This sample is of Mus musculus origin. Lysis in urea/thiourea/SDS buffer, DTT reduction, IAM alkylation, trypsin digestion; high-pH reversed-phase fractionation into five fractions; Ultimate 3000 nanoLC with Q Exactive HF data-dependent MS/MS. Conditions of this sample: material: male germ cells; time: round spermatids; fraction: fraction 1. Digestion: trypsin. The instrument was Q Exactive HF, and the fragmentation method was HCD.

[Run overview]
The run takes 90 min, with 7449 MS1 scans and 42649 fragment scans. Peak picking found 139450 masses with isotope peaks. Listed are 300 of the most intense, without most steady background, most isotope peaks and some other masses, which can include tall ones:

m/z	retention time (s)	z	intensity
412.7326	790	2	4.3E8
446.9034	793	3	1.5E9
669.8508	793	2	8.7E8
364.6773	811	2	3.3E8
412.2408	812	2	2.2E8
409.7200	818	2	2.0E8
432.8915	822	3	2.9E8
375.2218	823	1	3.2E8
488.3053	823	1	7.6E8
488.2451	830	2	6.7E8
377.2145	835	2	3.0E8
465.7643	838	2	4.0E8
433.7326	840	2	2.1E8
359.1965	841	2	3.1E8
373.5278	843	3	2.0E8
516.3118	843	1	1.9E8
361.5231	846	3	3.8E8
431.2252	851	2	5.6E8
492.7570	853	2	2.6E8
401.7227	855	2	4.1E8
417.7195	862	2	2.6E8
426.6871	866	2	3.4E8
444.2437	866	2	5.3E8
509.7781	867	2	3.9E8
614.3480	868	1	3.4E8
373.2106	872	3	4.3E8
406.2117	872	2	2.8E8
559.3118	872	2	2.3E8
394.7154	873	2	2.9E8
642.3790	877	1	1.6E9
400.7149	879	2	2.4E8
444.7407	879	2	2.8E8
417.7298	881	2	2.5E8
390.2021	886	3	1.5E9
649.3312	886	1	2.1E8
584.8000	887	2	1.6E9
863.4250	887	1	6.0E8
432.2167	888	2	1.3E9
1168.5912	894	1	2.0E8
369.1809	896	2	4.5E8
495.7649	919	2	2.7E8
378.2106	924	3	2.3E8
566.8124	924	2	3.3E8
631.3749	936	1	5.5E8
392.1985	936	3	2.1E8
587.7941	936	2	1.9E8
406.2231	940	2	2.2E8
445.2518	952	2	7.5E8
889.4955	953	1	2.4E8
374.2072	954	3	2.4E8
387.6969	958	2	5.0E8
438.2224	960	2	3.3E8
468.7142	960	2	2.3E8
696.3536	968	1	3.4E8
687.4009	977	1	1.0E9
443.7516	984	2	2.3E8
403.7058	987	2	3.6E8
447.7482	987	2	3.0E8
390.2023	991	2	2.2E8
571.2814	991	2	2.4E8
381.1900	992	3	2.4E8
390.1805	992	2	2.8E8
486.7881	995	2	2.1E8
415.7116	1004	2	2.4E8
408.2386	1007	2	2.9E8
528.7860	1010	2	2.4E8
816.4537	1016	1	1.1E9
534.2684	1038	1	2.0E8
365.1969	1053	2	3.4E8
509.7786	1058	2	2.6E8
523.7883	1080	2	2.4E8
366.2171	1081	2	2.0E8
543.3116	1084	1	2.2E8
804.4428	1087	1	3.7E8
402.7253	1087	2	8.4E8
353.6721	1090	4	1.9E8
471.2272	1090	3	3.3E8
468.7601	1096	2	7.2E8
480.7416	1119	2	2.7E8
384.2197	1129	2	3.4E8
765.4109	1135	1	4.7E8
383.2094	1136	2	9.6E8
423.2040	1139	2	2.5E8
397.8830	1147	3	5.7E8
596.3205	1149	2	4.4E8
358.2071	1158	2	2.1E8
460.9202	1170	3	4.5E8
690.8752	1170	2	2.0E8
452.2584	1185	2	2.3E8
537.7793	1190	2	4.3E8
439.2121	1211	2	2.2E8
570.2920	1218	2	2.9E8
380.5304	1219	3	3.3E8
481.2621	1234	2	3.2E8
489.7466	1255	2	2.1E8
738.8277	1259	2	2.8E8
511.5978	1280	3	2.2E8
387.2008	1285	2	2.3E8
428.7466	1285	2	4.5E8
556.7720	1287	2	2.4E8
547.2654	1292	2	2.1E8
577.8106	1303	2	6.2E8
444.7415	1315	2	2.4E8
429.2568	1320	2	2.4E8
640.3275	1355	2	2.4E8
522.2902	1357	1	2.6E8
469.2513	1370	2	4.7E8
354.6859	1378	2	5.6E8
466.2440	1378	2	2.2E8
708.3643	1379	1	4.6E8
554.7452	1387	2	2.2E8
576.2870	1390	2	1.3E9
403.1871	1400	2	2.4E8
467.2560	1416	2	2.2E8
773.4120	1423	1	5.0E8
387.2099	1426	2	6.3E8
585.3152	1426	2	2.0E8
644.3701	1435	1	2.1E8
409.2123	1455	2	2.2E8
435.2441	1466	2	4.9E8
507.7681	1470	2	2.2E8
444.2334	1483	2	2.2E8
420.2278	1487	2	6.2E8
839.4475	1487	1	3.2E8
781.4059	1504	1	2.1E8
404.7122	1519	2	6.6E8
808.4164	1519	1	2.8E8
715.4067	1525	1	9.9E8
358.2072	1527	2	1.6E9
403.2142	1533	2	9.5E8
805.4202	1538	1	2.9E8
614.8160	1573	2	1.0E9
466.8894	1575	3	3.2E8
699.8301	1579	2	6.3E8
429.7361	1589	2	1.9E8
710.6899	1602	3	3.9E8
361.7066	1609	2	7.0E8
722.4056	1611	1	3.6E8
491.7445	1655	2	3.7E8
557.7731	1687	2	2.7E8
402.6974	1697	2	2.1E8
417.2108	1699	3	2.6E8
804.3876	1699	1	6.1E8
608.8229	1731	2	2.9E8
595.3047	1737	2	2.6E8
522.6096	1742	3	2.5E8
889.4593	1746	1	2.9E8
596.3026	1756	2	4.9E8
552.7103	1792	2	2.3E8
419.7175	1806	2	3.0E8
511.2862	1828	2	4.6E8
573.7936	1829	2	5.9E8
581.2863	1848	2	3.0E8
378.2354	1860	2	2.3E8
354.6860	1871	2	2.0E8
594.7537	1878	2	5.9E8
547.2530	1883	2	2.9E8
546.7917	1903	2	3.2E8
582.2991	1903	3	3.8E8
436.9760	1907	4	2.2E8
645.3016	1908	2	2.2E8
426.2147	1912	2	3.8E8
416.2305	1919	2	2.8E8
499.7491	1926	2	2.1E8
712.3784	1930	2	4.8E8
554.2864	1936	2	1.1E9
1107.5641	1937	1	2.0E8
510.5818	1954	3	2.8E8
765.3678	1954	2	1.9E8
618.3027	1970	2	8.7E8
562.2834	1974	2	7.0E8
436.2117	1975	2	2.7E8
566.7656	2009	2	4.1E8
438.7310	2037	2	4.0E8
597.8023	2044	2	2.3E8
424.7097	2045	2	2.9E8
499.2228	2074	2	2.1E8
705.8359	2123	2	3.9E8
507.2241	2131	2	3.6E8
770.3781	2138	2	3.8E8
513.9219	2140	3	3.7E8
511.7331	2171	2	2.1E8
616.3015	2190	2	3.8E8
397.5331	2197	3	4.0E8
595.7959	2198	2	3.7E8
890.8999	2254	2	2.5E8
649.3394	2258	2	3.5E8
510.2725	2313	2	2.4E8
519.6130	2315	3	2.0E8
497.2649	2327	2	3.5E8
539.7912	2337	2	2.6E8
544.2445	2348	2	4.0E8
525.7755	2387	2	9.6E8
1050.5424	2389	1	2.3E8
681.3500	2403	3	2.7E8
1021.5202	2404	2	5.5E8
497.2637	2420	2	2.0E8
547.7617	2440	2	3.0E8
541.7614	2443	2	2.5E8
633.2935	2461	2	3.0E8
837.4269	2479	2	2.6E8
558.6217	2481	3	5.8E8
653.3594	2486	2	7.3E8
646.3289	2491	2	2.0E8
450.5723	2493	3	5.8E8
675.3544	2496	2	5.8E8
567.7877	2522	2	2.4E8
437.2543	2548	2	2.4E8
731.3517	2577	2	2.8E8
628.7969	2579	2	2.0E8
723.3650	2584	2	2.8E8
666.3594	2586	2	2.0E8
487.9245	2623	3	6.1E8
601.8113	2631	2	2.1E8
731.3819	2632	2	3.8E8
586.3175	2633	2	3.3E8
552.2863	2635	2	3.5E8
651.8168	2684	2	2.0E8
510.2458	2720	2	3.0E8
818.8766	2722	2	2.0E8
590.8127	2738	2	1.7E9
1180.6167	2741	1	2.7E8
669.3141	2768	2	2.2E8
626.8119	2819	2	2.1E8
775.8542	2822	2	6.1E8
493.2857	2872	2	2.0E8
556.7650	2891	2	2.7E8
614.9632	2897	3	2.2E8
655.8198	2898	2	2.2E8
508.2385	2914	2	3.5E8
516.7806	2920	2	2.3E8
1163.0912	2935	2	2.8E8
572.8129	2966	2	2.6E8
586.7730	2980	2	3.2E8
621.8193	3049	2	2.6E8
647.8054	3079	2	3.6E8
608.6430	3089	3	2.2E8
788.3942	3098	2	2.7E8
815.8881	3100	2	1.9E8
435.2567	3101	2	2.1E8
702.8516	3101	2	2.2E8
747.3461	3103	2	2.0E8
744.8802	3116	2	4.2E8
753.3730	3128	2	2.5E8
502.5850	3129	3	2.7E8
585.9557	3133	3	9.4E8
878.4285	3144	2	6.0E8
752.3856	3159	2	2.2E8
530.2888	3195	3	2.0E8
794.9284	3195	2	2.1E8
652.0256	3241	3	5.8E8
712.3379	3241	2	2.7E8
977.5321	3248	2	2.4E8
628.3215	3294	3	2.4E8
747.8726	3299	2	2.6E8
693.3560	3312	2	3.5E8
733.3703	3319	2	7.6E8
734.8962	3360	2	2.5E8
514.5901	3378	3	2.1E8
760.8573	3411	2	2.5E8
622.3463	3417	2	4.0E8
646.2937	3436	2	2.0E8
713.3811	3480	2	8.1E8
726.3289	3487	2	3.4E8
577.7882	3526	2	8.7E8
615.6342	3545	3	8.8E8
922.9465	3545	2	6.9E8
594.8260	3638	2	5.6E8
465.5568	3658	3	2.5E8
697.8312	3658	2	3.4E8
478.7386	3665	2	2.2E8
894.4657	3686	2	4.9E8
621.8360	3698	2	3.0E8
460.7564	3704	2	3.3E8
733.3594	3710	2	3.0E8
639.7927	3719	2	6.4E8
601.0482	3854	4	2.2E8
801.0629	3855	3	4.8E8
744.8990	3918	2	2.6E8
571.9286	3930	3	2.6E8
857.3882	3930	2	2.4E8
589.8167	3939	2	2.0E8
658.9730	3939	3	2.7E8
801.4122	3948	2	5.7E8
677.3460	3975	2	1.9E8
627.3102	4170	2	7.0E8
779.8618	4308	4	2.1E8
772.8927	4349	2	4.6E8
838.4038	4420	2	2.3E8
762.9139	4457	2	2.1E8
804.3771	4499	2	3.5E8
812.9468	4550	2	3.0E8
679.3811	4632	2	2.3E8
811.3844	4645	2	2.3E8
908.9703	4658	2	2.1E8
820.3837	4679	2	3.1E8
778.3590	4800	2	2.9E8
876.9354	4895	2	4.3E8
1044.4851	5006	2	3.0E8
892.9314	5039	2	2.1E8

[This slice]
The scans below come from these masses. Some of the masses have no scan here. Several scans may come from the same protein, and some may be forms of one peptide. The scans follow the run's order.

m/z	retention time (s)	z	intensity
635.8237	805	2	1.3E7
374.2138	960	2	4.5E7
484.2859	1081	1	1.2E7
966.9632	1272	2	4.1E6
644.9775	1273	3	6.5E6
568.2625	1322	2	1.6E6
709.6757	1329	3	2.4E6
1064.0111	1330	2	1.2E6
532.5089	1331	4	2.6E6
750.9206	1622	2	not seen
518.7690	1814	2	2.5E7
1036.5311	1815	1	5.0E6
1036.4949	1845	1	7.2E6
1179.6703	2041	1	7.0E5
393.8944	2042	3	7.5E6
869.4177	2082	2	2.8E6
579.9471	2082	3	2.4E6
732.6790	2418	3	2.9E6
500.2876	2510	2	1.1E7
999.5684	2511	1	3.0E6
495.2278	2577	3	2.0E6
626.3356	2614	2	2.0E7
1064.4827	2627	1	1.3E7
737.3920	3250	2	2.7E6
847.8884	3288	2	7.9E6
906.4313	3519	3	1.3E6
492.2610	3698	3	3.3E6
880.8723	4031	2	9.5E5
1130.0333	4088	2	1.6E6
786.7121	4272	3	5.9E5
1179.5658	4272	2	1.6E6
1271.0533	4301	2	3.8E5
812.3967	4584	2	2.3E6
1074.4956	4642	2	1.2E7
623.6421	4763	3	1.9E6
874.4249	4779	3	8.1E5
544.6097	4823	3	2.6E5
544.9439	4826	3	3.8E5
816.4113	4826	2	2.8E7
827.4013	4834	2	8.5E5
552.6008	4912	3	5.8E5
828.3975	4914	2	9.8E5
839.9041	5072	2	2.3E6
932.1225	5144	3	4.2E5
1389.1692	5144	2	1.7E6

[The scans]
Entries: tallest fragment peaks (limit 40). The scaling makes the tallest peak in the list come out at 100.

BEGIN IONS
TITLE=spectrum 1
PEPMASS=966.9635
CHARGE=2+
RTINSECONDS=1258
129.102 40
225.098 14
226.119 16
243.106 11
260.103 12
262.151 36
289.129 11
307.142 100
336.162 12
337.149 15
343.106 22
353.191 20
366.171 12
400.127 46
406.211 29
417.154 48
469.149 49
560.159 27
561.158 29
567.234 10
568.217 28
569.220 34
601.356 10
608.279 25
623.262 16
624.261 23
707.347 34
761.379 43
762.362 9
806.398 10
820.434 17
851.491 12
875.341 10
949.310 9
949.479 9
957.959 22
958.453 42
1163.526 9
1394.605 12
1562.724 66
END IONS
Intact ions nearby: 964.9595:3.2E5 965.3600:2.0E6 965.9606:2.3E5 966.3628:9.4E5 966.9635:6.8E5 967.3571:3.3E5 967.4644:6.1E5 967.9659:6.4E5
Assigned peaks:
- y2 +SR, 262.151
- y7, 761.379
- y16, 1562.724
- b2 +QN, 243.106
- b2-H2O, 225.098
- b3-H2O, 353.191
- precursor-H2O++, 957.959
- precursor-NH3++, 958.453
- internal-PAG, 226.119
ID: QNKPAGSSSSEVPLSSDSR (possible)

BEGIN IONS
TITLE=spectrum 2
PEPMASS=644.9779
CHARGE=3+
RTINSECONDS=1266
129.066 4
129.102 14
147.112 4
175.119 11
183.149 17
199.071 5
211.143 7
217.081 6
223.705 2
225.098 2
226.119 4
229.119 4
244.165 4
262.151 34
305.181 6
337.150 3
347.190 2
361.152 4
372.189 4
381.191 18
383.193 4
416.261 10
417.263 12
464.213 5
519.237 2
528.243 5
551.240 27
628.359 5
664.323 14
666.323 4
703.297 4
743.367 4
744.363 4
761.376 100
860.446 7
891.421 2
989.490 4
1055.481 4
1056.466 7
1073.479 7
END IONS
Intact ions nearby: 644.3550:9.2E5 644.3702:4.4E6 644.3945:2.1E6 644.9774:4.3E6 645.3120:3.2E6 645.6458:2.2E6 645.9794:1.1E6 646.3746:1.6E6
Assigned peaks:
- y1 +R, 175.119
- y2 +S, 262.151
- y4 +SD, 464.213
- y5 +S, 551.240
- y6 +L, 664.323
- y7 +P, 761.376
- y7++, 381.191
- y8 +V, 860.446
- y9 +E, 989.490
- b11, 1073.479
- y7-H2O, 743.367
- y7-H2O++, 372.189
- b2-H2O, 225.098
- b4-NH3++, 226.119
- b7-NH3, 666.323
- b11-H2O, 1055.481
- b11-NH3, 1056.466
- b11-H2O++, 528.243
- internal-AG, 129.066
- internal-PL-CO, 183.149
- internal-SE-H2O, 199.071
- internal-PL, 211.143
- internal-SE, 217.081
- internal-EV, 229.119
ID: QNKPAGSSSSEVPLSSDSR (probable)

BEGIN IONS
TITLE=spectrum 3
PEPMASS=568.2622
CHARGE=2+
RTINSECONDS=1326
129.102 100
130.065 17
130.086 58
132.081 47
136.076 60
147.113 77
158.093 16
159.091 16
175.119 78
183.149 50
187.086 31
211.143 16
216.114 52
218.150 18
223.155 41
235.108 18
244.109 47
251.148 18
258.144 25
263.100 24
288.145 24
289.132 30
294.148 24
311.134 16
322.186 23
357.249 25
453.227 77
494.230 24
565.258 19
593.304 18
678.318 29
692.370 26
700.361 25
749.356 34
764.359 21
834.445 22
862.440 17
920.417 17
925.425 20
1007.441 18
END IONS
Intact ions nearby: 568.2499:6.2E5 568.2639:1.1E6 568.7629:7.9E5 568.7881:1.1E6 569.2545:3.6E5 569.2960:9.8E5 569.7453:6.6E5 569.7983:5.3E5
Assigned peaks:
- y1 +K, 147.113
- y2 +M(ox), 294.148
- y4 +AE, 494.230
- y5 +A, 565.258
- y7 +AQ, 764.359
- b2 +GW, 244.109
- y1-H2O, 129.102
- y1-NH3, 130.086
- y7-CH4SO, 700.361
- a2, 216.114
- immonium W, 159.091
ID: GWQAQAAEM(ox)K (confident)

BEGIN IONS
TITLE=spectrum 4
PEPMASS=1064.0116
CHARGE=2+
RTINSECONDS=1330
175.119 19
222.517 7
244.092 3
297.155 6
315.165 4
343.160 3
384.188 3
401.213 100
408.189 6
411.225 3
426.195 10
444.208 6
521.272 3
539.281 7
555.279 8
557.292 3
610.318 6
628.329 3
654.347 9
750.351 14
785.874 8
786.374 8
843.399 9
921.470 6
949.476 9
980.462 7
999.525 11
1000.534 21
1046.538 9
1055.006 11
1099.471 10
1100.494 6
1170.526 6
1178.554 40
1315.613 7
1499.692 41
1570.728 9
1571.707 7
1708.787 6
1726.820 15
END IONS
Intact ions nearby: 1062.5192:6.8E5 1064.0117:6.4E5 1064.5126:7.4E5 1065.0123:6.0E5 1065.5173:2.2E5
Assigned peaks:
- y1 +R, 175.119
- y3 +PE, 401.213
- y7, 786.374
- y8 +G, 843.399
- y9 +H, 980.462
- y11 +PT, 1178.554
- y12 +H, 1315.613
- y14 +PS, 1499.692
- y14++, 750.351
- y15 +A, 1570.728
- y15++, 785.874
- b3 +EGG, 244.092
- b4 +V, 343.160
- b5 +T, 444.208
- b6 +L, 557.292
- b7 +A, 628.329
- b10 +PSH, 949.476
- b18, 1726.820
- y3-NH3, 384.188
- b5-H2O, 426.195
- b6-H2O, 539.281
- b7-H2O, 610.318
- b18-H2O, 1708.787
- a4, 315.165
- precursor-H2O++, 1055.006
ID: EGGVTLAPSHPTHGAQADPER (confident)

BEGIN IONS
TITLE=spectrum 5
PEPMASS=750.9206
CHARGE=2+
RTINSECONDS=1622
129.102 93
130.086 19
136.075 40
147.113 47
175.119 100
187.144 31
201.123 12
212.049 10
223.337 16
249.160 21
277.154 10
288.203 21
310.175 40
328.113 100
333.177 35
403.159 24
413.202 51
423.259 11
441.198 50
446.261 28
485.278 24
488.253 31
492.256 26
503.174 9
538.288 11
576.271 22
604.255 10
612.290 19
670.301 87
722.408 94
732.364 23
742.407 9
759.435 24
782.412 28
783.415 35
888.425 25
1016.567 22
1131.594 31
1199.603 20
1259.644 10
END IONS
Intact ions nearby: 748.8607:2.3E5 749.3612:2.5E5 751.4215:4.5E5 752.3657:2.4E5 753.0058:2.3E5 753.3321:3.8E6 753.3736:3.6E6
Assigned peaks:
- y1 +R, 175.119
- y6, 759.435
- y8 +EK, 1016.567
- y9 +D, 1131.594
- y10 +Q, 1259.644
- b4, 485.278
- b6 +EK, 742.407
ID: KLQDEKETLLQR (probable)

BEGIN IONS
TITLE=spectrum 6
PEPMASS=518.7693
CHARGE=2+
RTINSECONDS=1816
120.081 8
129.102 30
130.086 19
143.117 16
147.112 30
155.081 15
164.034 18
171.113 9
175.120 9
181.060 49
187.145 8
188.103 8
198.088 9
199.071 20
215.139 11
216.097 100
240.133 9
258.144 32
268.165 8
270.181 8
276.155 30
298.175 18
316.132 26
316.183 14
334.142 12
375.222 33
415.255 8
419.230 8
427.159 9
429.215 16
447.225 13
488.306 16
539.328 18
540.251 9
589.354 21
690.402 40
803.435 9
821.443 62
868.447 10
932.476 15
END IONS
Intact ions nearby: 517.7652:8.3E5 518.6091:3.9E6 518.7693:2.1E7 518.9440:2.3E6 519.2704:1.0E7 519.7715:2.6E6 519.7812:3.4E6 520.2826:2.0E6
Assigned peaks:
- y1 +K, 147.112
- y2 +E, 276.155
- y3 +V, 375.222
- y4 +L, 488.306
- y5 +T, 589.354
- y6 +T, 690.402
- y7 +M, 821.443
- b2 +SQ, 216.097
- y1-H2O, 129.102
- y1-NH3, 130.086
- y2-H2O, 258.144
- y7-H2O, 803.435
- y8-NH3, 932.476
- b2-H2O, 198.088
- b2-NH3, 199.071
- a2, 188.103
- internal-TL-CO, 187.145
- internal-TL, 215.139
- internal-TTL-H2O, 298.175
- internal-MTT-H2O, 316.132
- internal-TTL, 316.183
- internal-MTT, 334.142
- internal-TTLV, 415.255
- internal-MTTL, 447.225
ID: SQMTTLVEK (confident)

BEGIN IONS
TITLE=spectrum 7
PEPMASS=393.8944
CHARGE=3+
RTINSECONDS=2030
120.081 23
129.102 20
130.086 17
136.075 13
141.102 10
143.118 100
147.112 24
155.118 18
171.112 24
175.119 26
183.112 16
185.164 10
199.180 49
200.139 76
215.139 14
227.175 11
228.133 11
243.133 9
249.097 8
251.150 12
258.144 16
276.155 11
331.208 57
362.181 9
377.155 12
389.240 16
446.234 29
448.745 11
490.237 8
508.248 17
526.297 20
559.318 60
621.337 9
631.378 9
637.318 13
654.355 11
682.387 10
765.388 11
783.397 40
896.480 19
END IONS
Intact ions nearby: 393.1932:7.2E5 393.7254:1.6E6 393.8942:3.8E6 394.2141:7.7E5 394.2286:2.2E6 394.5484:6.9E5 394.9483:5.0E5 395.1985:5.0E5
Assigned peaks:
- y1 +K, 147.112
- y2 +E, 276.155
- y3 +L, 389.240
- y4 +H, 526.297
- y5 +Q, 654.355
- y6 +E, 783.397
- y7 +L, 896.480
- y7++, 448.745
- b2 +AV, 171.112
- y1-H2O, 129.102
- y1-NH3, 130.086
- y2-H2O, 258.144
- y6-H2O, 765.388
- a2, 143.118
- internal-LEQH, 508.248
ID: AVLLEQHLEK (confident)

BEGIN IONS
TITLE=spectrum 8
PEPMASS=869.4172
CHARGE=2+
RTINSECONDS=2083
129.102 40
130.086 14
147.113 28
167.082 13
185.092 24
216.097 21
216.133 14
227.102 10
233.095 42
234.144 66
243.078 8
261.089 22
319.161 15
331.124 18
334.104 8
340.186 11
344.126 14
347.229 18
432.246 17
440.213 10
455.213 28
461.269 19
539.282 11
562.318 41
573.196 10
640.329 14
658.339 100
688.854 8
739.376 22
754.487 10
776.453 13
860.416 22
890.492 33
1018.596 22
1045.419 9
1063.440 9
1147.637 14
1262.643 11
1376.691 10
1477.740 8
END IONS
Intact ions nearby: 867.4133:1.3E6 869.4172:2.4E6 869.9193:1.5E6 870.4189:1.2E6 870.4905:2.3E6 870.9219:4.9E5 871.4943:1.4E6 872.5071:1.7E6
Assigned peaks:
- y1 +K, 147.113
- y2 +S, 234.144
- y3 +L, 347.229
- y4 +N, 461.269
- y5 +T, 562.318
- y7 +TI, 776.453
- y8 +N, 890.492
- y9 +K, 1018.596
- y10 +E, 1147.637
- y11 +D, 1262.643
- y12 +N, 1376.691
- y12++, 688.854
- y13 +T, 1477.740
- y13++, 739.376
- b2 +EM, 261.089
- b9, 1063.440
- y1-H2O, 129.102
- y1-NH3, 130.086
- y2-H2O, 216.133
- b2-H2O, 243.078
- b3-H2O, 344.126
- b5-H2O, 573.196
- b9-H2O, 1045.419
- a2, 233.095
- precursor-H2O++, 860.416
- internal-TN, 216.097
- internal-TND, 331.124
ID: EMTNDEKNTITNLSK (confident)

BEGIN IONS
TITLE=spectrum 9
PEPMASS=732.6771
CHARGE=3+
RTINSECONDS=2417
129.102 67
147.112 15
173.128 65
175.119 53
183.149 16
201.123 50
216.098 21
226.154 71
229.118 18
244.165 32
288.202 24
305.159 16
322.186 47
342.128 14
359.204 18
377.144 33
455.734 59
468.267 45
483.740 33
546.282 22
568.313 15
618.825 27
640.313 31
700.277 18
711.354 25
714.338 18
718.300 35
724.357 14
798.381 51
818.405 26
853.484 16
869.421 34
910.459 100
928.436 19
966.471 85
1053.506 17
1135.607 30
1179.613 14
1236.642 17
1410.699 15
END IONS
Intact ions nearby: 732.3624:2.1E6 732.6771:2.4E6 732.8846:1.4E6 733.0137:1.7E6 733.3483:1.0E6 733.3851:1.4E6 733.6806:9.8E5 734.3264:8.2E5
Assigned peaks:
- y1 +R, 175.119
- y4 +HVG, 468.267
- y6 +GD, 640.313
- y7 +A, 711.354
- y8 +S, 798.381
- y9 +A, 869.421
- y10 +P, 966.471
- y10++, 483.740
- y11 +S, 1053.506
- b6, 718.300
- b8 +PI, 928.436
- internal-SAG, 216.098
- internal-PED, 342.128
ID: FPEDQTPITNSPASAGDHVGR (confident)

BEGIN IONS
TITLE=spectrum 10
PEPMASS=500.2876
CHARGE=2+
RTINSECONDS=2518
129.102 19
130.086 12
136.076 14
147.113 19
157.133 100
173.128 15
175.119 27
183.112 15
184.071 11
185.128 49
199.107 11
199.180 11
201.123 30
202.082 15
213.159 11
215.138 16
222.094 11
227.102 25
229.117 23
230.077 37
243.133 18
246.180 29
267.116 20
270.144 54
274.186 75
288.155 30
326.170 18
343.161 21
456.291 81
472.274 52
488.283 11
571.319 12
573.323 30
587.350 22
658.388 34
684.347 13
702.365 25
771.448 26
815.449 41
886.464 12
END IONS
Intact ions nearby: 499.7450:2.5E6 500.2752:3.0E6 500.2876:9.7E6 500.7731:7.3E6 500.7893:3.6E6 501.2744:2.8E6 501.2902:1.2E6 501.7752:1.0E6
Assigned peaks:
- y1 +K, 147.113
- y2 +V, 246.180
- y4 +PE, 472.274
- y5 +T, 573.323
- y6 +E, 702.365
- y7 +L, 815.449
- b2 +AL, 185.128
- y1-H2O, 129.102
- y1-NH3, 130.086
- a2, 157.133
- internal-PEV, 326.170
ID: ALLETPEVK (confident)

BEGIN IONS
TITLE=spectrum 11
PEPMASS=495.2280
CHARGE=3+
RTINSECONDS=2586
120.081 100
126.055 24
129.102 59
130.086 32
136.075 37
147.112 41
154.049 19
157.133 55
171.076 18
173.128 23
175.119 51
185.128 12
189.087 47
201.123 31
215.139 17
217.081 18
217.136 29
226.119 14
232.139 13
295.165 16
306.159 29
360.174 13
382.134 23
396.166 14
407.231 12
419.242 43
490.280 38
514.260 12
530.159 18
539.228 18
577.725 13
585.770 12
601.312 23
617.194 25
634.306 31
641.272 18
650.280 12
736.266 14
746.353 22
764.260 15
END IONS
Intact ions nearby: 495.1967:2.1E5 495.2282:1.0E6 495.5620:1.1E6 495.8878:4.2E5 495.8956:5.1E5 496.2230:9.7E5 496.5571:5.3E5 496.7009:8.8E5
Assigned peaks:
- y1 +K, 147.112
- y3 +PY, 407.231
- y11++, 650.280
- b2 +AI, 185.128
- y1-H2O, 129.102
- y1-NH3, 130.086
- y11-H2O++, 641.272
- a2, 157.133
- immonium Y, 136.075
ID: AIEINPDSAQPYK + a calcium ion in place of two protons (+37.947 Da) (site open) (possible)

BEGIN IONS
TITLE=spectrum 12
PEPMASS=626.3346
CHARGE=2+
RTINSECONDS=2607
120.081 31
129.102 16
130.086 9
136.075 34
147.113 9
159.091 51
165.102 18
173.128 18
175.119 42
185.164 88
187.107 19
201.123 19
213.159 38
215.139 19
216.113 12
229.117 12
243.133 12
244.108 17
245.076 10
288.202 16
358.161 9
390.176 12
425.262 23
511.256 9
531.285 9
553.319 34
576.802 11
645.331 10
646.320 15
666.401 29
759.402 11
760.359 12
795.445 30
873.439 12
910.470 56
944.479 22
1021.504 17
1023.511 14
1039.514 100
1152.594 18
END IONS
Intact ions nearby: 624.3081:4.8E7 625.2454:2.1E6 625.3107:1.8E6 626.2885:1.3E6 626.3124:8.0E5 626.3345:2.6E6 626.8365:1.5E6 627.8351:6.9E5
Assigned peaks:
- y1 +R, 175.119
- y2 +L, 288.202
- y3 +H, 425.262
- y4 +Q, 553.319
- y5 +I, 666.401
- y6 +E, 795.445
- y7 +D, 910.470
- y8 +E, 1039.514
- y9 +L, 1152.594
- y9++, 576.802
- b2 +VL, 213.159
- y8-H2O, 1021.504
- y8-H2O++, 511.256
- a2, 185.164
- internal-LE-CO, 215.139
- internal-LE, 243.133
- internal-ED, 245.076
- internal-LED, 358.161
ID: VLEDEIQHLR (confident)

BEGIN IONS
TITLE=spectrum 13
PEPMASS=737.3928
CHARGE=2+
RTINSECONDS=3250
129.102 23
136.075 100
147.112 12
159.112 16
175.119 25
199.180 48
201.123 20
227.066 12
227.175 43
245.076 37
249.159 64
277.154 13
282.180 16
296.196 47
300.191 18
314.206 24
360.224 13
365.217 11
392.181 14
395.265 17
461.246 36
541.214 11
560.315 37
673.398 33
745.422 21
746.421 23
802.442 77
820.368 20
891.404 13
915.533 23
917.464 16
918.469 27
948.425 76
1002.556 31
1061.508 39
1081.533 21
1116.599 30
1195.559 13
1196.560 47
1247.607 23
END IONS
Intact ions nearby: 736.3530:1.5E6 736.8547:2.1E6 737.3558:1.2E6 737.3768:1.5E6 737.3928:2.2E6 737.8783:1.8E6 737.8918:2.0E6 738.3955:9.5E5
Assigned peaks:
- y1 +K, 147.112
- y3 +NV, 360.224
- y7, 820.368
- y8 +A, 891.404
- y9 +G, 948.425
- y10 +L, 1061.508
- y12 +SV, 1247.607
- b2 +LL, 227.175
- b3 +S, 314.206
- y1-H2O, 129.102
- b3-H2O, 296.196
- b4-H2O, 395.265
- a2, 199.180
- internal-LSV-H2O, 282.180
- internal-LSV, 300.191
ID: LLSVLGASEEDNVK (confident)

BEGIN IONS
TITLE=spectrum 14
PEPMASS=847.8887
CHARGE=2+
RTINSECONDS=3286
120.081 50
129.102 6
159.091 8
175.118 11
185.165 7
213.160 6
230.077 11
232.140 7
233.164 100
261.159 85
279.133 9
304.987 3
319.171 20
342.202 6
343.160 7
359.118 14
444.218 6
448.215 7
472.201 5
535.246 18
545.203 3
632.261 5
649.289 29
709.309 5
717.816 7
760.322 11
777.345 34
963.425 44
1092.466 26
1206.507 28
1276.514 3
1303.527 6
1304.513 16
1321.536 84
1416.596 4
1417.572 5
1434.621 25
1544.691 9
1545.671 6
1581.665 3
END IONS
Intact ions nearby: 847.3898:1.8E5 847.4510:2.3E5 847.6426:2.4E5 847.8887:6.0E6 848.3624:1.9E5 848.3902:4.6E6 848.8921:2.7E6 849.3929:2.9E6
Assigned peaks:
- y1 +R, 175.118
- y2 +G, 232.140
- y3 +S, 319.171
- y4 +E, 448.215
- y5 +S, 535.246
- y6 +N, 649.289
- y7 +Q, 777.345
- y8 +W, 963.425
- y9 +E, 1092.466
- y10 +N, 1206.507
- y11 +N(deam), 1321.536
- y12 +I, 1434.621
- y12++, 717.816
- b2 +IF, 261.159
- y6-NH3, 632.261
- y7-NH3, 760.322
- y11-H2O, 1303.527
- y11-NH3, 1304.513
- a2, 233.164
- internal-N(deam)N, 230.077
- internal-IN(deam)N, 343.160
- internal-N(deam)NE, 359.118
- internal-IN(deam)NE, 472.201
- immonium F, 120.081
- immonium W, 159.091
ID: IFIN(deam)NEWQNSESGR (confident)

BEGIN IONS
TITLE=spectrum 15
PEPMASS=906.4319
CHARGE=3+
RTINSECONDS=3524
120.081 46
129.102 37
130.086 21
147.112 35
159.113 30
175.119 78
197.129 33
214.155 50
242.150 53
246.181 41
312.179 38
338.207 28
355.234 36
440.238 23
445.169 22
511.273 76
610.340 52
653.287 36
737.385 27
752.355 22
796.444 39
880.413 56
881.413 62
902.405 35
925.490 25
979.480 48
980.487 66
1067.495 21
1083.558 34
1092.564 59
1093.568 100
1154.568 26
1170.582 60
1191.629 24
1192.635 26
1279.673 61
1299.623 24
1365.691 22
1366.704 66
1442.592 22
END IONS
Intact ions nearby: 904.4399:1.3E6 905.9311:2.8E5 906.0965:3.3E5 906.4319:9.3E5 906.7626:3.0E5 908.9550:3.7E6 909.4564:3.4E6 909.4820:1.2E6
Assigned peaks: none made
ID: not identified

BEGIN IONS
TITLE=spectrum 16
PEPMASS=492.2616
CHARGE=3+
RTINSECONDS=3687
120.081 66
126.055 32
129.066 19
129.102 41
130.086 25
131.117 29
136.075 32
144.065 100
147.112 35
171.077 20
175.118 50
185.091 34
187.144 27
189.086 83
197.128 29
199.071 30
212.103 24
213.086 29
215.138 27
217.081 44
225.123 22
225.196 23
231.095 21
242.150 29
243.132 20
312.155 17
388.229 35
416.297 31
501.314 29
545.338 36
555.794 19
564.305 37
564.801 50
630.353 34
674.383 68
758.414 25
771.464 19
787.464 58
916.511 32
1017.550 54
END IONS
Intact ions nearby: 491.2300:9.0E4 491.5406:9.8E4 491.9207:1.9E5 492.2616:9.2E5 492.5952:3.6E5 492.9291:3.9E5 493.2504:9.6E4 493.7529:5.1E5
Assigned peaks:
- y1 +K, 147.112
- y3 +LR, 416.297
- y4 +E, 545.338
- y5 +E, 674.383
- y6 +L, 787.464
- y7 +E, 916.511
- y8 +T, 1017.550
- b2 +DT, 217.081
- y1-H2O, 129.102
- y1-NH3, 130.086
- y9-H2O++, 564.305
- y9-NH3++, 564.801
- b2-H2O, 199.071
- b3-H2O, 312.155
- a2, 189.086
- internal-TL-CO, 187.144
- internal-TL-H2O, 197.128
- internal-TE-H2O, 213.086
- internal-TL, 215.138
- internal-EL-H2O, 225.123
- internal-TE, 231.095
- internal-LQ, 242.150
- internal-EL, 243.132
ID: DTLQTELEELRK (confident)

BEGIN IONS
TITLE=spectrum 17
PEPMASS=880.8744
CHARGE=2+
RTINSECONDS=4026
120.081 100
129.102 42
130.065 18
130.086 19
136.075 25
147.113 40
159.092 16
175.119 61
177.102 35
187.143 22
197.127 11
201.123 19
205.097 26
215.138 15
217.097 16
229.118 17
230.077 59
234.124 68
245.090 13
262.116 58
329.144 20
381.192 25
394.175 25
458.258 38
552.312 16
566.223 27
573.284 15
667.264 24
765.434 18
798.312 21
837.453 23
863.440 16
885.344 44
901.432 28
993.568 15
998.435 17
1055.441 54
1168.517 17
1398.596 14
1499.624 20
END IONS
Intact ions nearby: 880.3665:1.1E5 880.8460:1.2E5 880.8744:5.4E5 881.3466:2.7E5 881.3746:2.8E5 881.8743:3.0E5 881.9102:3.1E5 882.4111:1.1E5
Assigned peaks:
- y1 +K, 147.113
- y3 +SC(cam), 394.175
- y5 +GD, 566.223
- y6 +T, 667.264
- y7 +M, 798.312
- y8 +S, 885.344
- y9 +L, 998.435
- y10 +G, 1055.441
- y11 +L, 1168.517
- y13 +DD, 1398.596
- y14 +T, 1499.624
- b2 +NF, 262.116
- y1-H2O, 129.102
- y1-NH3, 130.086
- b2-NH3, 245.090
- a2, 234.124
- internal-LS, 201.123
- internal-DL, 229.118
- immonium F, 120.081
ID: NFTDDLGLSMTGDSC(cam)K (confident)

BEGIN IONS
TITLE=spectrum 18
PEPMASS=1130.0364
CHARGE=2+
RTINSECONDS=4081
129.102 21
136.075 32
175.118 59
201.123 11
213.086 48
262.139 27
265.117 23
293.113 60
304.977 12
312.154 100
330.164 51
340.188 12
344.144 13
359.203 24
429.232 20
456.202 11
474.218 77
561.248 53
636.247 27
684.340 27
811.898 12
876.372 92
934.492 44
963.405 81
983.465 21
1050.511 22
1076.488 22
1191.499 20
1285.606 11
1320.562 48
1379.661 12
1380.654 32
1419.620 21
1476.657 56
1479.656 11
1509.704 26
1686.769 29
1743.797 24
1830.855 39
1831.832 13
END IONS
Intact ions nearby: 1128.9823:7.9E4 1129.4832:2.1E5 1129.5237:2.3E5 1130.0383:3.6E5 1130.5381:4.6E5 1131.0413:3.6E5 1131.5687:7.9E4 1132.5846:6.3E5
Assigned peaks:
- y2 +DK, 262.139
- y4 +PD, 474.218
- y5 +S, 561.248
- y8 +PSM, 876.372
- y9 +S, 963.405
- y10 +I, 1076.488
- y11 +D, 1191.499
- y12 +E, 1320.562
- y13 +V, 1419.620
- y14 +G, 1476.657
- y16 +PL, 1686.769
- y17 +G, 1743.797
- y18 +S, 1830.855
- b3 +ETV, 330.164
- b4 +V, 429.232
- y1-H2O, 129.102
- y4-H2O, 456.202
- b2-H2O, 213.086
- b3-H2O, 312.154
- internal-TV, 201.123
- internal-VED, 344.144
ID: ETVVSGPLGVEDISPSMSPDDK (confident)

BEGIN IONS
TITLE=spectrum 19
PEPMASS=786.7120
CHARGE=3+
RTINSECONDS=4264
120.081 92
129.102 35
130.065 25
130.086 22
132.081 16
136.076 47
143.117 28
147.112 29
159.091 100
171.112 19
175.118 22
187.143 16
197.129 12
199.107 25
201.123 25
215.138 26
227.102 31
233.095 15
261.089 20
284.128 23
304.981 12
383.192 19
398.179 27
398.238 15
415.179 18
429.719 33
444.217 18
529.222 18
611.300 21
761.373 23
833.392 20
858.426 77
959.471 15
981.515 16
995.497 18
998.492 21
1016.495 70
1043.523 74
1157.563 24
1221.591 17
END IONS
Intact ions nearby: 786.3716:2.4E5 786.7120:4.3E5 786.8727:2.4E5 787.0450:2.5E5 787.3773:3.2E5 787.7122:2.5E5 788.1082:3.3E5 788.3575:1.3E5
Assigned peaks:
- y1 +R, 175.118
- y7, 761.373
- y8 +P, 858.426
- y8++, 429.719
- y9 +T, 959.471
- y10 +G, 1016.495
- b2 +ME, 261.089
- y10-H2O, 998.492
- a2, 233.095
- internal-PEGV, 383.192
- immonium W, 159.091
ID: MEEATLPEGVWVGTPPSDVSTR (probable)

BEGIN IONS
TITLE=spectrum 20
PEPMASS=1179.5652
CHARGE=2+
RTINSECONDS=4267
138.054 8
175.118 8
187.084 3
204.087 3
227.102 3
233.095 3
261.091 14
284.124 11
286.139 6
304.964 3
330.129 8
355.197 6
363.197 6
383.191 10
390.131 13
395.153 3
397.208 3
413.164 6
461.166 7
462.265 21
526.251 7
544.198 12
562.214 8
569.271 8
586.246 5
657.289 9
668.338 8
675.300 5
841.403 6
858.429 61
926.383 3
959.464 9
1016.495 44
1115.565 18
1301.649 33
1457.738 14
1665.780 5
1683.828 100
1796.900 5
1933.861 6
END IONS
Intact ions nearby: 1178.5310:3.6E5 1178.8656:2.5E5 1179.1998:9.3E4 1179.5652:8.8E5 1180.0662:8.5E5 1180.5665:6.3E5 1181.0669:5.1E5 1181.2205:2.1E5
Same neutral mass as scan 19, in a different charge state and at about the same time. Recurring here: scan 19's b2, y1, y8, y9 and y10.
Assigned peaks:
- y1 +R, 175.118
- y3 +ST, 363.197
- y4 +V, 462.265
- y8, 858.429
- y9 +T, 959.464
- y10 +G, 1016.495
- y11 +V, 1115.565
- y12 +W, 1301.649
- y14 +GV, 1457.738
- y16 +PE, 1683.828
- y17 +L, 1796.900
- b2 +ME, 261.091
- b3 +E, 390.131
- b4 +A, 461.166
- b5 +T, 562.214
- b6 +L, 675.300
- y8-NH3, 841.403
- b5-H2O, 544.198
- b6-H2O, 657.289
- a2, 233.095
- internal-PE, 227.102
- internal-PEG, 284.124
- internal-EGV, 286.139
- internal-EEA, 330.129
- internal-VGTP, 355.197
- internal-PEGV, 383.191
- internal-LPEG, 397.208
- internal-PEGVW, 569.271
- internal-PEGVWV, 668.338
ID: MEEATLPEGVWVGTPPSDVSTR (confident)

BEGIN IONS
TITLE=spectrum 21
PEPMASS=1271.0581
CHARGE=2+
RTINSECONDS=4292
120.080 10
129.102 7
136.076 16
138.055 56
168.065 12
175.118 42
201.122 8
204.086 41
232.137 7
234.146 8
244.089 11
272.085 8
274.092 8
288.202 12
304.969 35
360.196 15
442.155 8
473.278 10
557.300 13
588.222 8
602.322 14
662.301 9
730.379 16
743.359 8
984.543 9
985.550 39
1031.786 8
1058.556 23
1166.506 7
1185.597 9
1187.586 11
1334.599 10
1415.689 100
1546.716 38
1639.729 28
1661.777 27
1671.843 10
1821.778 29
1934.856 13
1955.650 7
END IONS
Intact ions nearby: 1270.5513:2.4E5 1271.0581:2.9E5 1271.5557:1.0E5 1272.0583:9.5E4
Assigned peaks:
- y1 +R, 175.118
- y3 +NA, 360.196
- y4 +L, 473.278
- y5 +E, 602.322
- y6 +Q, 730.379
- y9 +SQI, 1058.556
- y10 +E, 1187.586
- y12 +PM, 1415.689
- y13 +M, 1546.716
- y14 +D, 1661.777
- y15 +C(cam), 1821.778
- y16 +L, 1934.856
- b3-H2O, 272.085
- b6-H2O, 588.222
ID: DSSSTQLC(cam)DMPMESQIQELNAR picked at isotope +1 (confident)

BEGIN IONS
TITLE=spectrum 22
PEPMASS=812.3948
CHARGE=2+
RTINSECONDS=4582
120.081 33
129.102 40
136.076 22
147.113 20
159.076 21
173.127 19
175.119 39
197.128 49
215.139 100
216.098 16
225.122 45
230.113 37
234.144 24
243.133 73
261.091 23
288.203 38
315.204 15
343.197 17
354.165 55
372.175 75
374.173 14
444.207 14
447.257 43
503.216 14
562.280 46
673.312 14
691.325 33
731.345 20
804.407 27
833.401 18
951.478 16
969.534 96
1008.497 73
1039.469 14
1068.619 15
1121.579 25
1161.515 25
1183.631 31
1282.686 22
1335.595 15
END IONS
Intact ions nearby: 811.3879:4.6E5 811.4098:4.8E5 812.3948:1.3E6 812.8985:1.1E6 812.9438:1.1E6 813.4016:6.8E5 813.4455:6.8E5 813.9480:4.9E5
Assigned peaks:
- y1 +K, 147.113
- y2 +S, 234.144
- y4 +NV, 447.257
- y5 +N(deam), 562.280
- y6 +E, 691.325
- y7 +I, 804.407
- y8 +F, 951.478
- y9 +G, 1008.497
- y10 +I, 1121.579
- b2 +EL, 243.133
- b3 +E, 372.175
- b4 +M, 503.216
- y1-H2O, 129.102
- y3-H2O, 315.204
- b2-H2O, 225.122
- b3-H2O, 354.165
- a2, 215.139
- internal-EM, 261.091
- internal-LEM, 374.173
- immonium F, 120.081
ID: ELEMIGFIEN(deam)NVSK (probable); alternatively ELEMIGFIENN(deam)VSK (unlikely)

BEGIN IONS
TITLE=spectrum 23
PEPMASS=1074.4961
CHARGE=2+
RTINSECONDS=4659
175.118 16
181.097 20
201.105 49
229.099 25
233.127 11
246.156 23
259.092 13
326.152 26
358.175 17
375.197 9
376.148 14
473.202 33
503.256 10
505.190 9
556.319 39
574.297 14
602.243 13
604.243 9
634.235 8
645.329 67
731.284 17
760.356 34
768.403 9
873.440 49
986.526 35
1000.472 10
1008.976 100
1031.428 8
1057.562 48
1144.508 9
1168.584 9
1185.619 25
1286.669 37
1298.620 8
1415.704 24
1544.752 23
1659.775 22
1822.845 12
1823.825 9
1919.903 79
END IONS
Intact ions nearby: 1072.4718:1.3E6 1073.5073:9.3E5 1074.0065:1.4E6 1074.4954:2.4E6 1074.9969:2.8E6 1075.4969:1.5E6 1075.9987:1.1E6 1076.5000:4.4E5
Assigned peaks:
- y1 +R, 175.118
- y2 +A, 246.156
- y3 +E, 375.197
- y4 +Q, 503.256
- y5 +A, 574.297
- y6 +A, 645.329
- y7 +D, 760.356
- y8 +I, 873.440
- y9 +I, 986.526
- y10 +A, 1057.562
- y11 +Q, 1185.619
- y12 +T, 1286.669
- y13 +E, 1415.704
- y14 +E, 1544.752
- y15 +D, 1659.775
- y16 +Y, 1822.845
- y17 +P, 1919.903
- y18++ +P, 1008.976
- b2 +MP, 229.099
- b3 +P, 326.152
- b5 +YD, 604.243
- y3-NH3, 358.175
- y11-NH3, 1168.584
- y18-NH3++, 1000.472
- a2, 201.105
- internal-EE, 259.092
- internal-PYD, 376.148
- internal-PPYD, 473.202
- internal-PYDE, 505.190
- internal-PPYDE, 602.243
- internal-PYDEE, 634.235
- internal-PPYDEE, 731.284
ID: MPPYDEETQAIIDAAQEAR (confident)

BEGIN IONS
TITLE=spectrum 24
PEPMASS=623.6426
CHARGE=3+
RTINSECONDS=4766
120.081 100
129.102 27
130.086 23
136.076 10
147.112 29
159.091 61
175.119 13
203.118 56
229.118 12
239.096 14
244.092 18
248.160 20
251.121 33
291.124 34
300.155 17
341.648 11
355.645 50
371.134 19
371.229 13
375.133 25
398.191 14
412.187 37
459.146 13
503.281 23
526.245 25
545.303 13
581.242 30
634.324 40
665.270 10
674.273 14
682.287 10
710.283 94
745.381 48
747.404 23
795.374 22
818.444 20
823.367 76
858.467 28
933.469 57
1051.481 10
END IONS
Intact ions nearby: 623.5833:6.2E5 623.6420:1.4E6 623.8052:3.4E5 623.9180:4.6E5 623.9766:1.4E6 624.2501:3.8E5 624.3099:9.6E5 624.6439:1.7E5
Assigned peaks:
- y1 +K, 147.112
- y4 +DQL, 503.281
- y5 +M, 634.324
- y6 +L, 747.404
- y7 +A, 818.444
- y8 +D, 933.469
- b5, 581.242
- b5++, 291.124
- b6 +E, 710.283
- b6++, 355.645
- b7 +L, 823.367
- b7++, 412.187
- b9 +ID, 1051.481
- b9++, 526.245
- y1-H2O, 129.102
- y1-NH3, 130.086
- y3-NH3, 371.229
- a6, 682.287
- a7, 795.374
- internal-ID, 229.118
- internal-DQ, 244.092
- internal-IDA, 300.155
- internal-MDQ, 375.133
ID: GRHDDELIDALMDQLK (confident)

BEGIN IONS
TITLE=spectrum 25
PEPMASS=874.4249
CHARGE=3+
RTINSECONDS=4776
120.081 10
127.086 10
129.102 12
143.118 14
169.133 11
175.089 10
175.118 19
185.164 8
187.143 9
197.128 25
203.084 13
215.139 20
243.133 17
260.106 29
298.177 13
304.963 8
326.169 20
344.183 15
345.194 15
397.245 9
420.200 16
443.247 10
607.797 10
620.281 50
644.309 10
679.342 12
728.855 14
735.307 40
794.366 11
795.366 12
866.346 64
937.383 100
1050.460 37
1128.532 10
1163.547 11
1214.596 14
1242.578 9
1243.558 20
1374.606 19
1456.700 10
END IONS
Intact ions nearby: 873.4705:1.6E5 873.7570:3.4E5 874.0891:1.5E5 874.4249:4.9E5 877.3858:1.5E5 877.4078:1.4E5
Assigned peaks:
- y1 +R, 175.118
- y3 +NM, 420.200
- y5 +AE, 620.281
- y6 +D, 735.307
- y7 +M, 866.346
- y8 +A, 937.383
- y9 +I, 1050.460
- y10 +L, 1163.547
- b2 +LT, 215.139
- b3 +E, 344.183
- b4 +V, 443.247
- b10, 1214.596
- b10++, 607.797
- b12 +LE, 1456.700
- b12++, 728.855
- b2-H2O, 197.128
- b3-H2O, 326.169
- a2, 187.143
- internal-AM-CO, 175.089
- internal-AM, 203.084
- internal-EL, 243.133
ID: LTEVQQEKEELELIAMDAENMR picked at isotope +2 (confident)

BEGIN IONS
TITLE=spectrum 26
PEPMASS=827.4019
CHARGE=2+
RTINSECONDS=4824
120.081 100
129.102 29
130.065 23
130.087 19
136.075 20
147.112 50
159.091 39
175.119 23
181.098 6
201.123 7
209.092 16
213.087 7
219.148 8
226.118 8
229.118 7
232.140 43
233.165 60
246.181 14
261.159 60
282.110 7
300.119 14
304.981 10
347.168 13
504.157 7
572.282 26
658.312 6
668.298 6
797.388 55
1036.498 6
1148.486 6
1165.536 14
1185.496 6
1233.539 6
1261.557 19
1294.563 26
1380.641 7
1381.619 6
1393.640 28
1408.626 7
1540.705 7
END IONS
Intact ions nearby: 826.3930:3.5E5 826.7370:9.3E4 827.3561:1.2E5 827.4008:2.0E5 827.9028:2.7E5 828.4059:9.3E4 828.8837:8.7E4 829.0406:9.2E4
Assigned peaks:
- y1 +K, 147.112
- y2 +V, 246.181
- y8, 1036.498
- y9 +E, 1165.536
- y11 +VE, 1393.640
- y12 +F, 1540.705
- b2 +IF, 261.159
- b10, 1261.557
- b11 +F, 1408.626
- y1-H2O, 129.102
- y1-NH3, 130.087
- a2, 233.165
- internal-SI, 201.123
- internal-VE, 229.118
- immonium F, 120.081
- immonium Y, 136.075
ID: IFVEESIYEEFVK with a sodium ion in place of a proton (+21.982 Da); the site is not settled (probable)

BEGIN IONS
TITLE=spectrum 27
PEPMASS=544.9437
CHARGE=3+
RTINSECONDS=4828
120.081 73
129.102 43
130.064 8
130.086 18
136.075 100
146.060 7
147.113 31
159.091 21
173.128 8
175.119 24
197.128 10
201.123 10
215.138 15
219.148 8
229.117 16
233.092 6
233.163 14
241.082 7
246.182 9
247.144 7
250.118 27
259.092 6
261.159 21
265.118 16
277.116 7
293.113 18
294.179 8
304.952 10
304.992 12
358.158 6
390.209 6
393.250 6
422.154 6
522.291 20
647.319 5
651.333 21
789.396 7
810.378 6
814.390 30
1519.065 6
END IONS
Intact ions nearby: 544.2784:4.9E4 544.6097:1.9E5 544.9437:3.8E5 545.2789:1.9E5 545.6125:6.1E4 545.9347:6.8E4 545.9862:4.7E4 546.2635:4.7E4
Assigned peaks:
- y1 +K, 147.113
- y2 +V, 246.182
- y3 +F, 393.250
- y3++, 197.128
- y4 +E, 522.291
- y5 +E, 651.333
- y6 +Y, 814.390
- b2 +IF, 261.159
- y1-H2O, 129.102
- y1-NH3, 130.086
- a2, 233.163
- internal-SI-CO, 173.128
- internal-SI, 201.123
- internal-FV-CO, 219.148
- internal-VE, 229.117
- internal-EE-H2O, 241.082
- internal-FV, 247.144
- internal-EE, 259.092
- internal-YE-CO, 265.118
- internal-EF, 277.116
- internal-YE, 293.113
- internal-VEE, 358.158
- internal-YEE, 422.154
- immonium F, 120.081
- immonium Y, 136.075
ID: IFVEESIYEEFVK picked at isotope +1 (confident)

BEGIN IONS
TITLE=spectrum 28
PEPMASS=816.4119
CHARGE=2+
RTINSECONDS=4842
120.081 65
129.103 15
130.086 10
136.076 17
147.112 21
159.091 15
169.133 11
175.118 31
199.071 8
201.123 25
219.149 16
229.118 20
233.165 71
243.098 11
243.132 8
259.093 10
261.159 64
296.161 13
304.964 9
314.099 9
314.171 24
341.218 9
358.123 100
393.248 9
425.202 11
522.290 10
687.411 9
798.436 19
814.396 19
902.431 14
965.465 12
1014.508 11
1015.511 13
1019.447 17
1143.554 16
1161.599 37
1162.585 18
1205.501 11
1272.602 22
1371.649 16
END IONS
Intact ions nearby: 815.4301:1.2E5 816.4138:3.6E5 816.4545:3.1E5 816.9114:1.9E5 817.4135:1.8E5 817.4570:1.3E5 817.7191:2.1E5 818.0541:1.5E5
Compared with scan 26, this peptide measures about 21.98 Da lighter. The peaks in common include that scan's b2 and y1. Shifted by that mass: scan 26's y8 to 1014.508, y9 to 1143.554.
Assigned peaks:
- y1 +K, 147.112
- y3 +FV, 393.248
- y4 +E, 522.290
- y6 +YE, 814.396
- y8 +SI, 1014.508
- y9 +E, 1143.554
- y10 +E, 1272.602
- b2 +IF, 261.159
- y1-H2O, 129.103
- y1-NH3, 130.086
- a2, 233.165
- internal-SI, 201.123
- internal-VE, 229.118
- internal-EE, 259.093
- immonium F, 120.081
- immonium Y, 136.076
- y8 isotope, 1015.511
ID: IFVEESIYEEFVK (confident)

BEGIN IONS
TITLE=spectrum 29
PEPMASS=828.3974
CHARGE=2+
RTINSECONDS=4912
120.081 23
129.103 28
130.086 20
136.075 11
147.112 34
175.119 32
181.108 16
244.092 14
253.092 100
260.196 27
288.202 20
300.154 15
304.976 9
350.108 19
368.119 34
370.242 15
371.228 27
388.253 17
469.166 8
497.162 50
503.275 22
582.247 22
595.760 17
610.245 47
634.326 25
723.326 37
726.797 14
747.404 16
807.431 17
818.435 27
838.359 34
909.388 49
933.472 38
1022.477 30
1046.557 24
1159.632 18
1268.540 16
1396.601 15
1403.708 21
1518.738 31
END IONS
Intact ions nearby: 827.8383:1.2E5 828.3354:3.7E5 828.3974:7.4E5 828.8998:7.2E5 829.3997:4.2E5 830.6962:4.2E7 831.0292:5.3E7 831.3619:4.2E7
Compared with scan 24, this peptide measures about 213.13 Da lighter. Recurring here: scan 24's y1, y4, y5, y6, y7 and y8. Moved by the same mass: scan 24's b5 to 368.119 (b3 here), b6 to 497.162 (b4 here), b7 to 610.245 (b5 here), b9 to 838.359 (b7 here).
Assigned peaks:
- y1 +K, 147.112
- y2 +L, 260.196
- y3 +Q, 388.253
- y4 +D, 503.275
- y5 +M, 634.326
- y6 +L, 747.404
- y7 +A, 818.435
- y8 +D, 933.472
- y9 +I, 1046.557
- y10 +L, 1159.632
- y12 +DE, 1403.708
- y13 +D, 1518.738
- b2 +HD, 253.092
- b3 +D, 368.119
- b4 +E, 497.162
- b5 +L, 610.245
- b6 +I, 723.326
- b7 +D, 838.359
- b8 +A, 909.388
- b9 +L, 1022.477
- b11 +MD, 1268.540
- b12 +Q, 1396.601
- y1-H2O, 129.103
- y1-NH3, 130.086
- y3-H2O, 370.242
- y3-NH3, 371.228
- b3-H2O, 350.108
- a4, 469.166
- a5, 582.247
- internal-DQ, 244.092
- internal-IDA, 300.154
ID: HDDELIDALMDQLK (confident)

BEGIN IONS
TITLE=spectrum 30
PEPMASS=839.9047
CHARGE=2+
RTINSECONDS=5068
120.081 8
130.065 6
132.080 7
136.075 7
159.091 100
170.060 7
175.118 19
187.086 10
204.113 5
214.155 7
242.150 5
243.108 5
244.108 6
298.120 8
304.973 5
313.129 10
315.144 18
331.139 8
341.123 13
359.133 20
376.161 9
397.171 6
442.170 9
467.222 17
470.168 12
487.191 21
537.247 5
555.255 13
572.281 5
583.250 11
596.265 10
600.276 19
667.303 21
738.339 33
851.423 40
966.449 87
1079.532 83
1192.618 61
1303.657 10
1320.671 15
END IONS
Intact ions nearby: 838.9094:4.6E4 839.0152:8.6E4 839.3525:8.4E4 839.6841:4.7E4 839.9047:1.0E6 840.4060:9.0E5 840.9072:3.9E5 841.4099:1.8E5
Assigned peaks:
- y1 +R, 175.118
- y3 +YE, 467.222
- y4 +E, 596.265
- y5 +A, 667.303
- y6 +A, 738.339
- y7 +L, 851.423
- y8 +D, 966.449
- y9 +I, 1079.532
- y10 +L, 1192.618
- y11 +Q, 1320.671
- b3 +N(deam)GW, 359.133
- b4 +Q, 487.191
- b5 +L, 600.276
- y11-NH3, 1303.657
- b3-H2O, 341.123
- b4-NH3, 470.168
- b5-NH3, 583.250
- a3, 331.139
- a5, 572.281
- internal-QL-CO, 214.155
- internal-QL, 242.150
- internal-GW, 244.108
- internal-WQ, 315.144
- immonium Y, 136.075
- immonium W, 159.091
ID: N(deam)GWQLIDLAAEYER (probable)

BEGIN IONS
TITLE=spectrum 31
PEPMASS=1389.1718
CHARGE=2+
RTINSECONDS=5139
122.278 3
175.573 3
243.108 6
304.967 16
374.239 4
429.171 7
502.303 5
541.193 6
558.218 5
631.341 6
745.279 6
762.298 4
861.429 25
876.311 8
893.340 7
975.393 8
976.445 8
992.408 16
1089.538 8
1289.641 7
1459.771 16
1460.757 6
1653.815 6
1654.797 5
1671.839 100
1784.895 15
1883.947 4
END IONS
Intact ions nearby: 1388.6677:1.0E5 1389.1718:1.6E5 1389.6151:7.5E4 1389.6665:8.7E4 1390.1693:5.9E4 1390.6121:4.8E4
Assigned peaks:
- y3 +NLK, 374.239
- y4 +Q, 502.303
- y5 +E, 631.341
- y7 +TE, 861.429
- y8 +D, 976.445
- y9 +L, 1089.538
- y11 +SL, 1289.641
- y13 +GL, 1459.771
- y15 +PD, 1671.839
- y16 +I, 1784.895
- b4, 429.171
- b5 +E, 558.218
- b7 +GF, 762.298
- b8 +M, 893.340
- b9 +V, 992.408
- y15-H2O, 1653.815
- y15-NH3, 1654.797
- b5-NH3, 541.193
- b7-NH3, 745.279
- b8-NH3, 876.311
- b9-NH3, 975.393
- internal-NQ, 243.108
ID: ADNQEGFMVIPDGLSLLDTEEQNLK picked at isotope +1 (confident)

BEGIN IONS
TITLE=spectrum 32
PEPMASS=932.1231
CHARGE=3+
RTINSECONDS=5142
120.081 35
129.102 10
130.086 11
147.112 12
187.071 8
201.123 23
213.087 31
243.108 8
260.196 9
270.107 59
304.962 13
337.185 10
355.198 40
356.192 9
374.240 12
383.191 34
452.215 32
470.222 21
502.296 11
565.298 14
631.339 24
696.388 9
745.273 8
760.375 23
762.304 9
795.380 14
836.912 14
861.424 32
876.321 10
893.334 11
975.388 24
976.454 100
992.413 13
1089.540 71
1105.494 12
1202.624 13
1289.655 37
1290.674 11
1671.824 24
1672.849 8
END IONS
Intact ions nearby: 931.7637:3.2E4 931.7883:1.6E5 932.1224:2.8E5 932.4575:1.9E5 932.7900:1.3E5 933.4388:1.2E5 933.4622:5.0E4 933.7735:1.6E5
Assigned peaks:
- y1 +K, 147.112
- y2 +L, 260.196
- y3 +N, 374.240
- y4 +Q, 502.296
- y5 +E, 631.339
- y6 +E, 760.375
- y7 +T, 861.424
- y8 +D, 976.454
- y9 +L, 1089.540
- y10 +L, 1202.624
- y11 +S, 1289.655
- b2 +AD, 187.071
- b7, 762.304
- b9 +MV, 992.413
- b10 +I, 1105.494
- y1-H2O, 129.102
- y1-NH3, 130.086
- b7-NH3, 745.273
- b8-NH3, 876.321
- b9-NH3, 975.388
- internal-LS, 201.123
- internal-NQ, 243.108
- internal-QNL, 356.192
- immonium F, 120.081
ID: ADNQEGFMVIP(ox)DGLSLLDTEEQNLK picked at isotope +2 (probable)

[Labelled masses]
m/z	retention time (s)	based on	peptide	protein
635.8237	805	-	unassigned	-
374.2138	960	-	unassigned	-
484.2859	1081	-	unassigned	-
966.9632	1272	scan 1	QNKPAGSSSSEVPLSSDSR (uncertain)	Ccdc13, if the peptide is right
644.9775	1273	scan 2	QNKPAGSSSSEVPLSSDSR	Ccdc13
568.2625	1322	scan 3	GWQAQAAEM(ox)K	Ccdc13
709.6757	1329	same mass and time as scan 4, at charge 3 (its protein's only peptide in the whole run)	EGGVTLAPSHPTHGAQADPER	Atg13 (rests on one peptide)
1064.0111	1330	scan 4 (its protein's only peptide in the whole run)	EGGVTLAPSHPTHGAQADPER	Atg13 (rests on one peptide)
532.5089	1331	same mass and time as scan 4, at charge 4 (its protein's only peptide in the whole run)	EGGVTLAPSHPTHGAQADPER	Atg13 (rests on one peptide)
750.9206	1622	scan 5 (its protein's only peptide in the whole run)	KLQDEKETLLQR	Cntrl (rests on one peptide)
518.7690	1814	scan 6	SQMTTLVEK	Ccdc13
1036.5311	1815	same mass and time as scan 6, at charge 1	SQMTTLVEK	Ccdc13
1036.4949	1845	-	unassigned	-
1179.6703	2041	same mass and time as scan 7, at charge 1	AVLLEQHLEK	Ccdc13
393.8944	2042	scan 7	AVLLEQHLEK	Ccdc13
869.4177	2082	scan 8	EMTNDEKNTITNLSK	Top1
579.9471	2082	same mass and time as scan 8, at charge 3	EMTNDEKNTITNLSK	Top1
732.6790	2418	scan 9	FPEDQTPITNSPASAGDHVGR	Ccdc13
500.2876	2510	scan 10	ALLETPEVK	Ccdc13
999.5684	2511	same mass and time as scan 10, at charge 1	ALLETPEVK	Ccdc13
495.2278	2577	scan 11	AIEINPDSAQPYK with a calcium ion in place of two protons (+37.947 Da); the site is not settled (only a guess)	St13, if the peptide is right
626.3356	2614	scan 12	VLEDEIQHLR	Ccdc13
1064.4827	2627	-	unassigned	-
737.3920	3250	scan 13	LLSVLGASEEDNVK	Flcn
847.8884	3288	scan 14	IFIN(deam)NEWQNSESGR	Aldh1a2
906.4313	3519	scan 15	unassigned	-
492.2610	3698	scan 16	DTLQTELEELRK	Ccdc13
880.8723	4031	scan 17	NFTDDLGLSMTGDSC(cam)K	Tp53bp1
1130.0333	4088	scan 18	ETVVSGPLGVEDISPSMSPDDK	Tp53bp1
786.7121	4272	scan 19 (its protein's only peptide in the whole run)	MEEATLPEGVWVGTPPSDVSTR	Fam170a (rests on one peptide)
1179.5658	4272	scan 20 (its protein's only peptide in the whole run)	MEEATLPEGVWVGTPPSDVSTR	Fam170a (rests on one peptide)
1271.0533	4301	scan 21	DSSSTQLC(cam)DMPMESQIQELNAR picked at isotope +1	Ccdc13
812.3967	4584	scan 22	ELEMIGFIEN(deam)NVSK (site uncertain)	Trip13
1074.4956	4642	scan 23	MPPYDEETQAIIDAAQEAR	Prkcsh
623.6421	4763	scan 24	GRHDDELIDALMDQLK	Ccdc13
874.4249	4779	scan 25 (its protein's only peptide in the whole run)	LTEVQQEKEELELIAMDAENMR picked at isotope +2	Cntrl (rests on one peptide)
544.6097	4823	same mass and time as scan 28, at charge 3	IFVEESIYEEFVK	Aldh1a2
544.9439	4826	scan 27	IFVEESIYEEFVK picked at isotope +1	Aldh1a2
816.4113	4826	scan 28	IFVEESIYEEFVK	Aldh1a2
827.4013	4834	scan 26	IFVEESIYEEFVK + a sodium ion in place of a proton (+21.982 Da) (site open)	Aldh1a2
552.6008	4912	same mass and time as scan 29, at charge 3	HDDELIDALMDQLK	Ccdc13
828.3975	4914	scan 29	HDDELIDALMDQLK	Ccdc13
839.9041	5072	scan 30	N(deam)GWQLIDLAAEYER	Mtmr6
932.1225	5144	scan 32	ADNQEGFMVIP(ox)DGLSLLDTEEQNLK picked at isotope +2	Ccdc13
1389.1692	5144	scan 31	ADNQEGFMVIPDGLSLLDTEEQNLK picked at isotope +1	Ccdc13

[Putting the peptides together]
- Scans 2, 3, 6, 7, 9, 10, 12, 16, 21, 24, 29, 31 and 32: 12 peptides of Coiled-coil domain-containing protein 13 (Ccdc13, D3YV10). These scans cover residues 44-68, 75-84, 200-208, 287-305, 336-347, 368-392, 475-495, 537-546, 591-600 and 636-657 of its 709 residues. Scan 1 may belong here too.
- Scans 5 and 25: 2 peptides of Centriolin (Cntrl, A2AL36). These scans cover residues 642-675 of its 2334 residues.
- Scans 14, 26, 27 and 28: 2 peptides of Retinal dehydrogenase 2 (Aldh1a2, Q62148). These scans cover residues 40-53 and 326-338 of its 518 residues.
- Scans 17 and 18: 2 peptides of TP53-binding protein 1 (Tp53bp1, P70399). These scans cover residues 499-514 and 1410-1431 of its 1969 residues.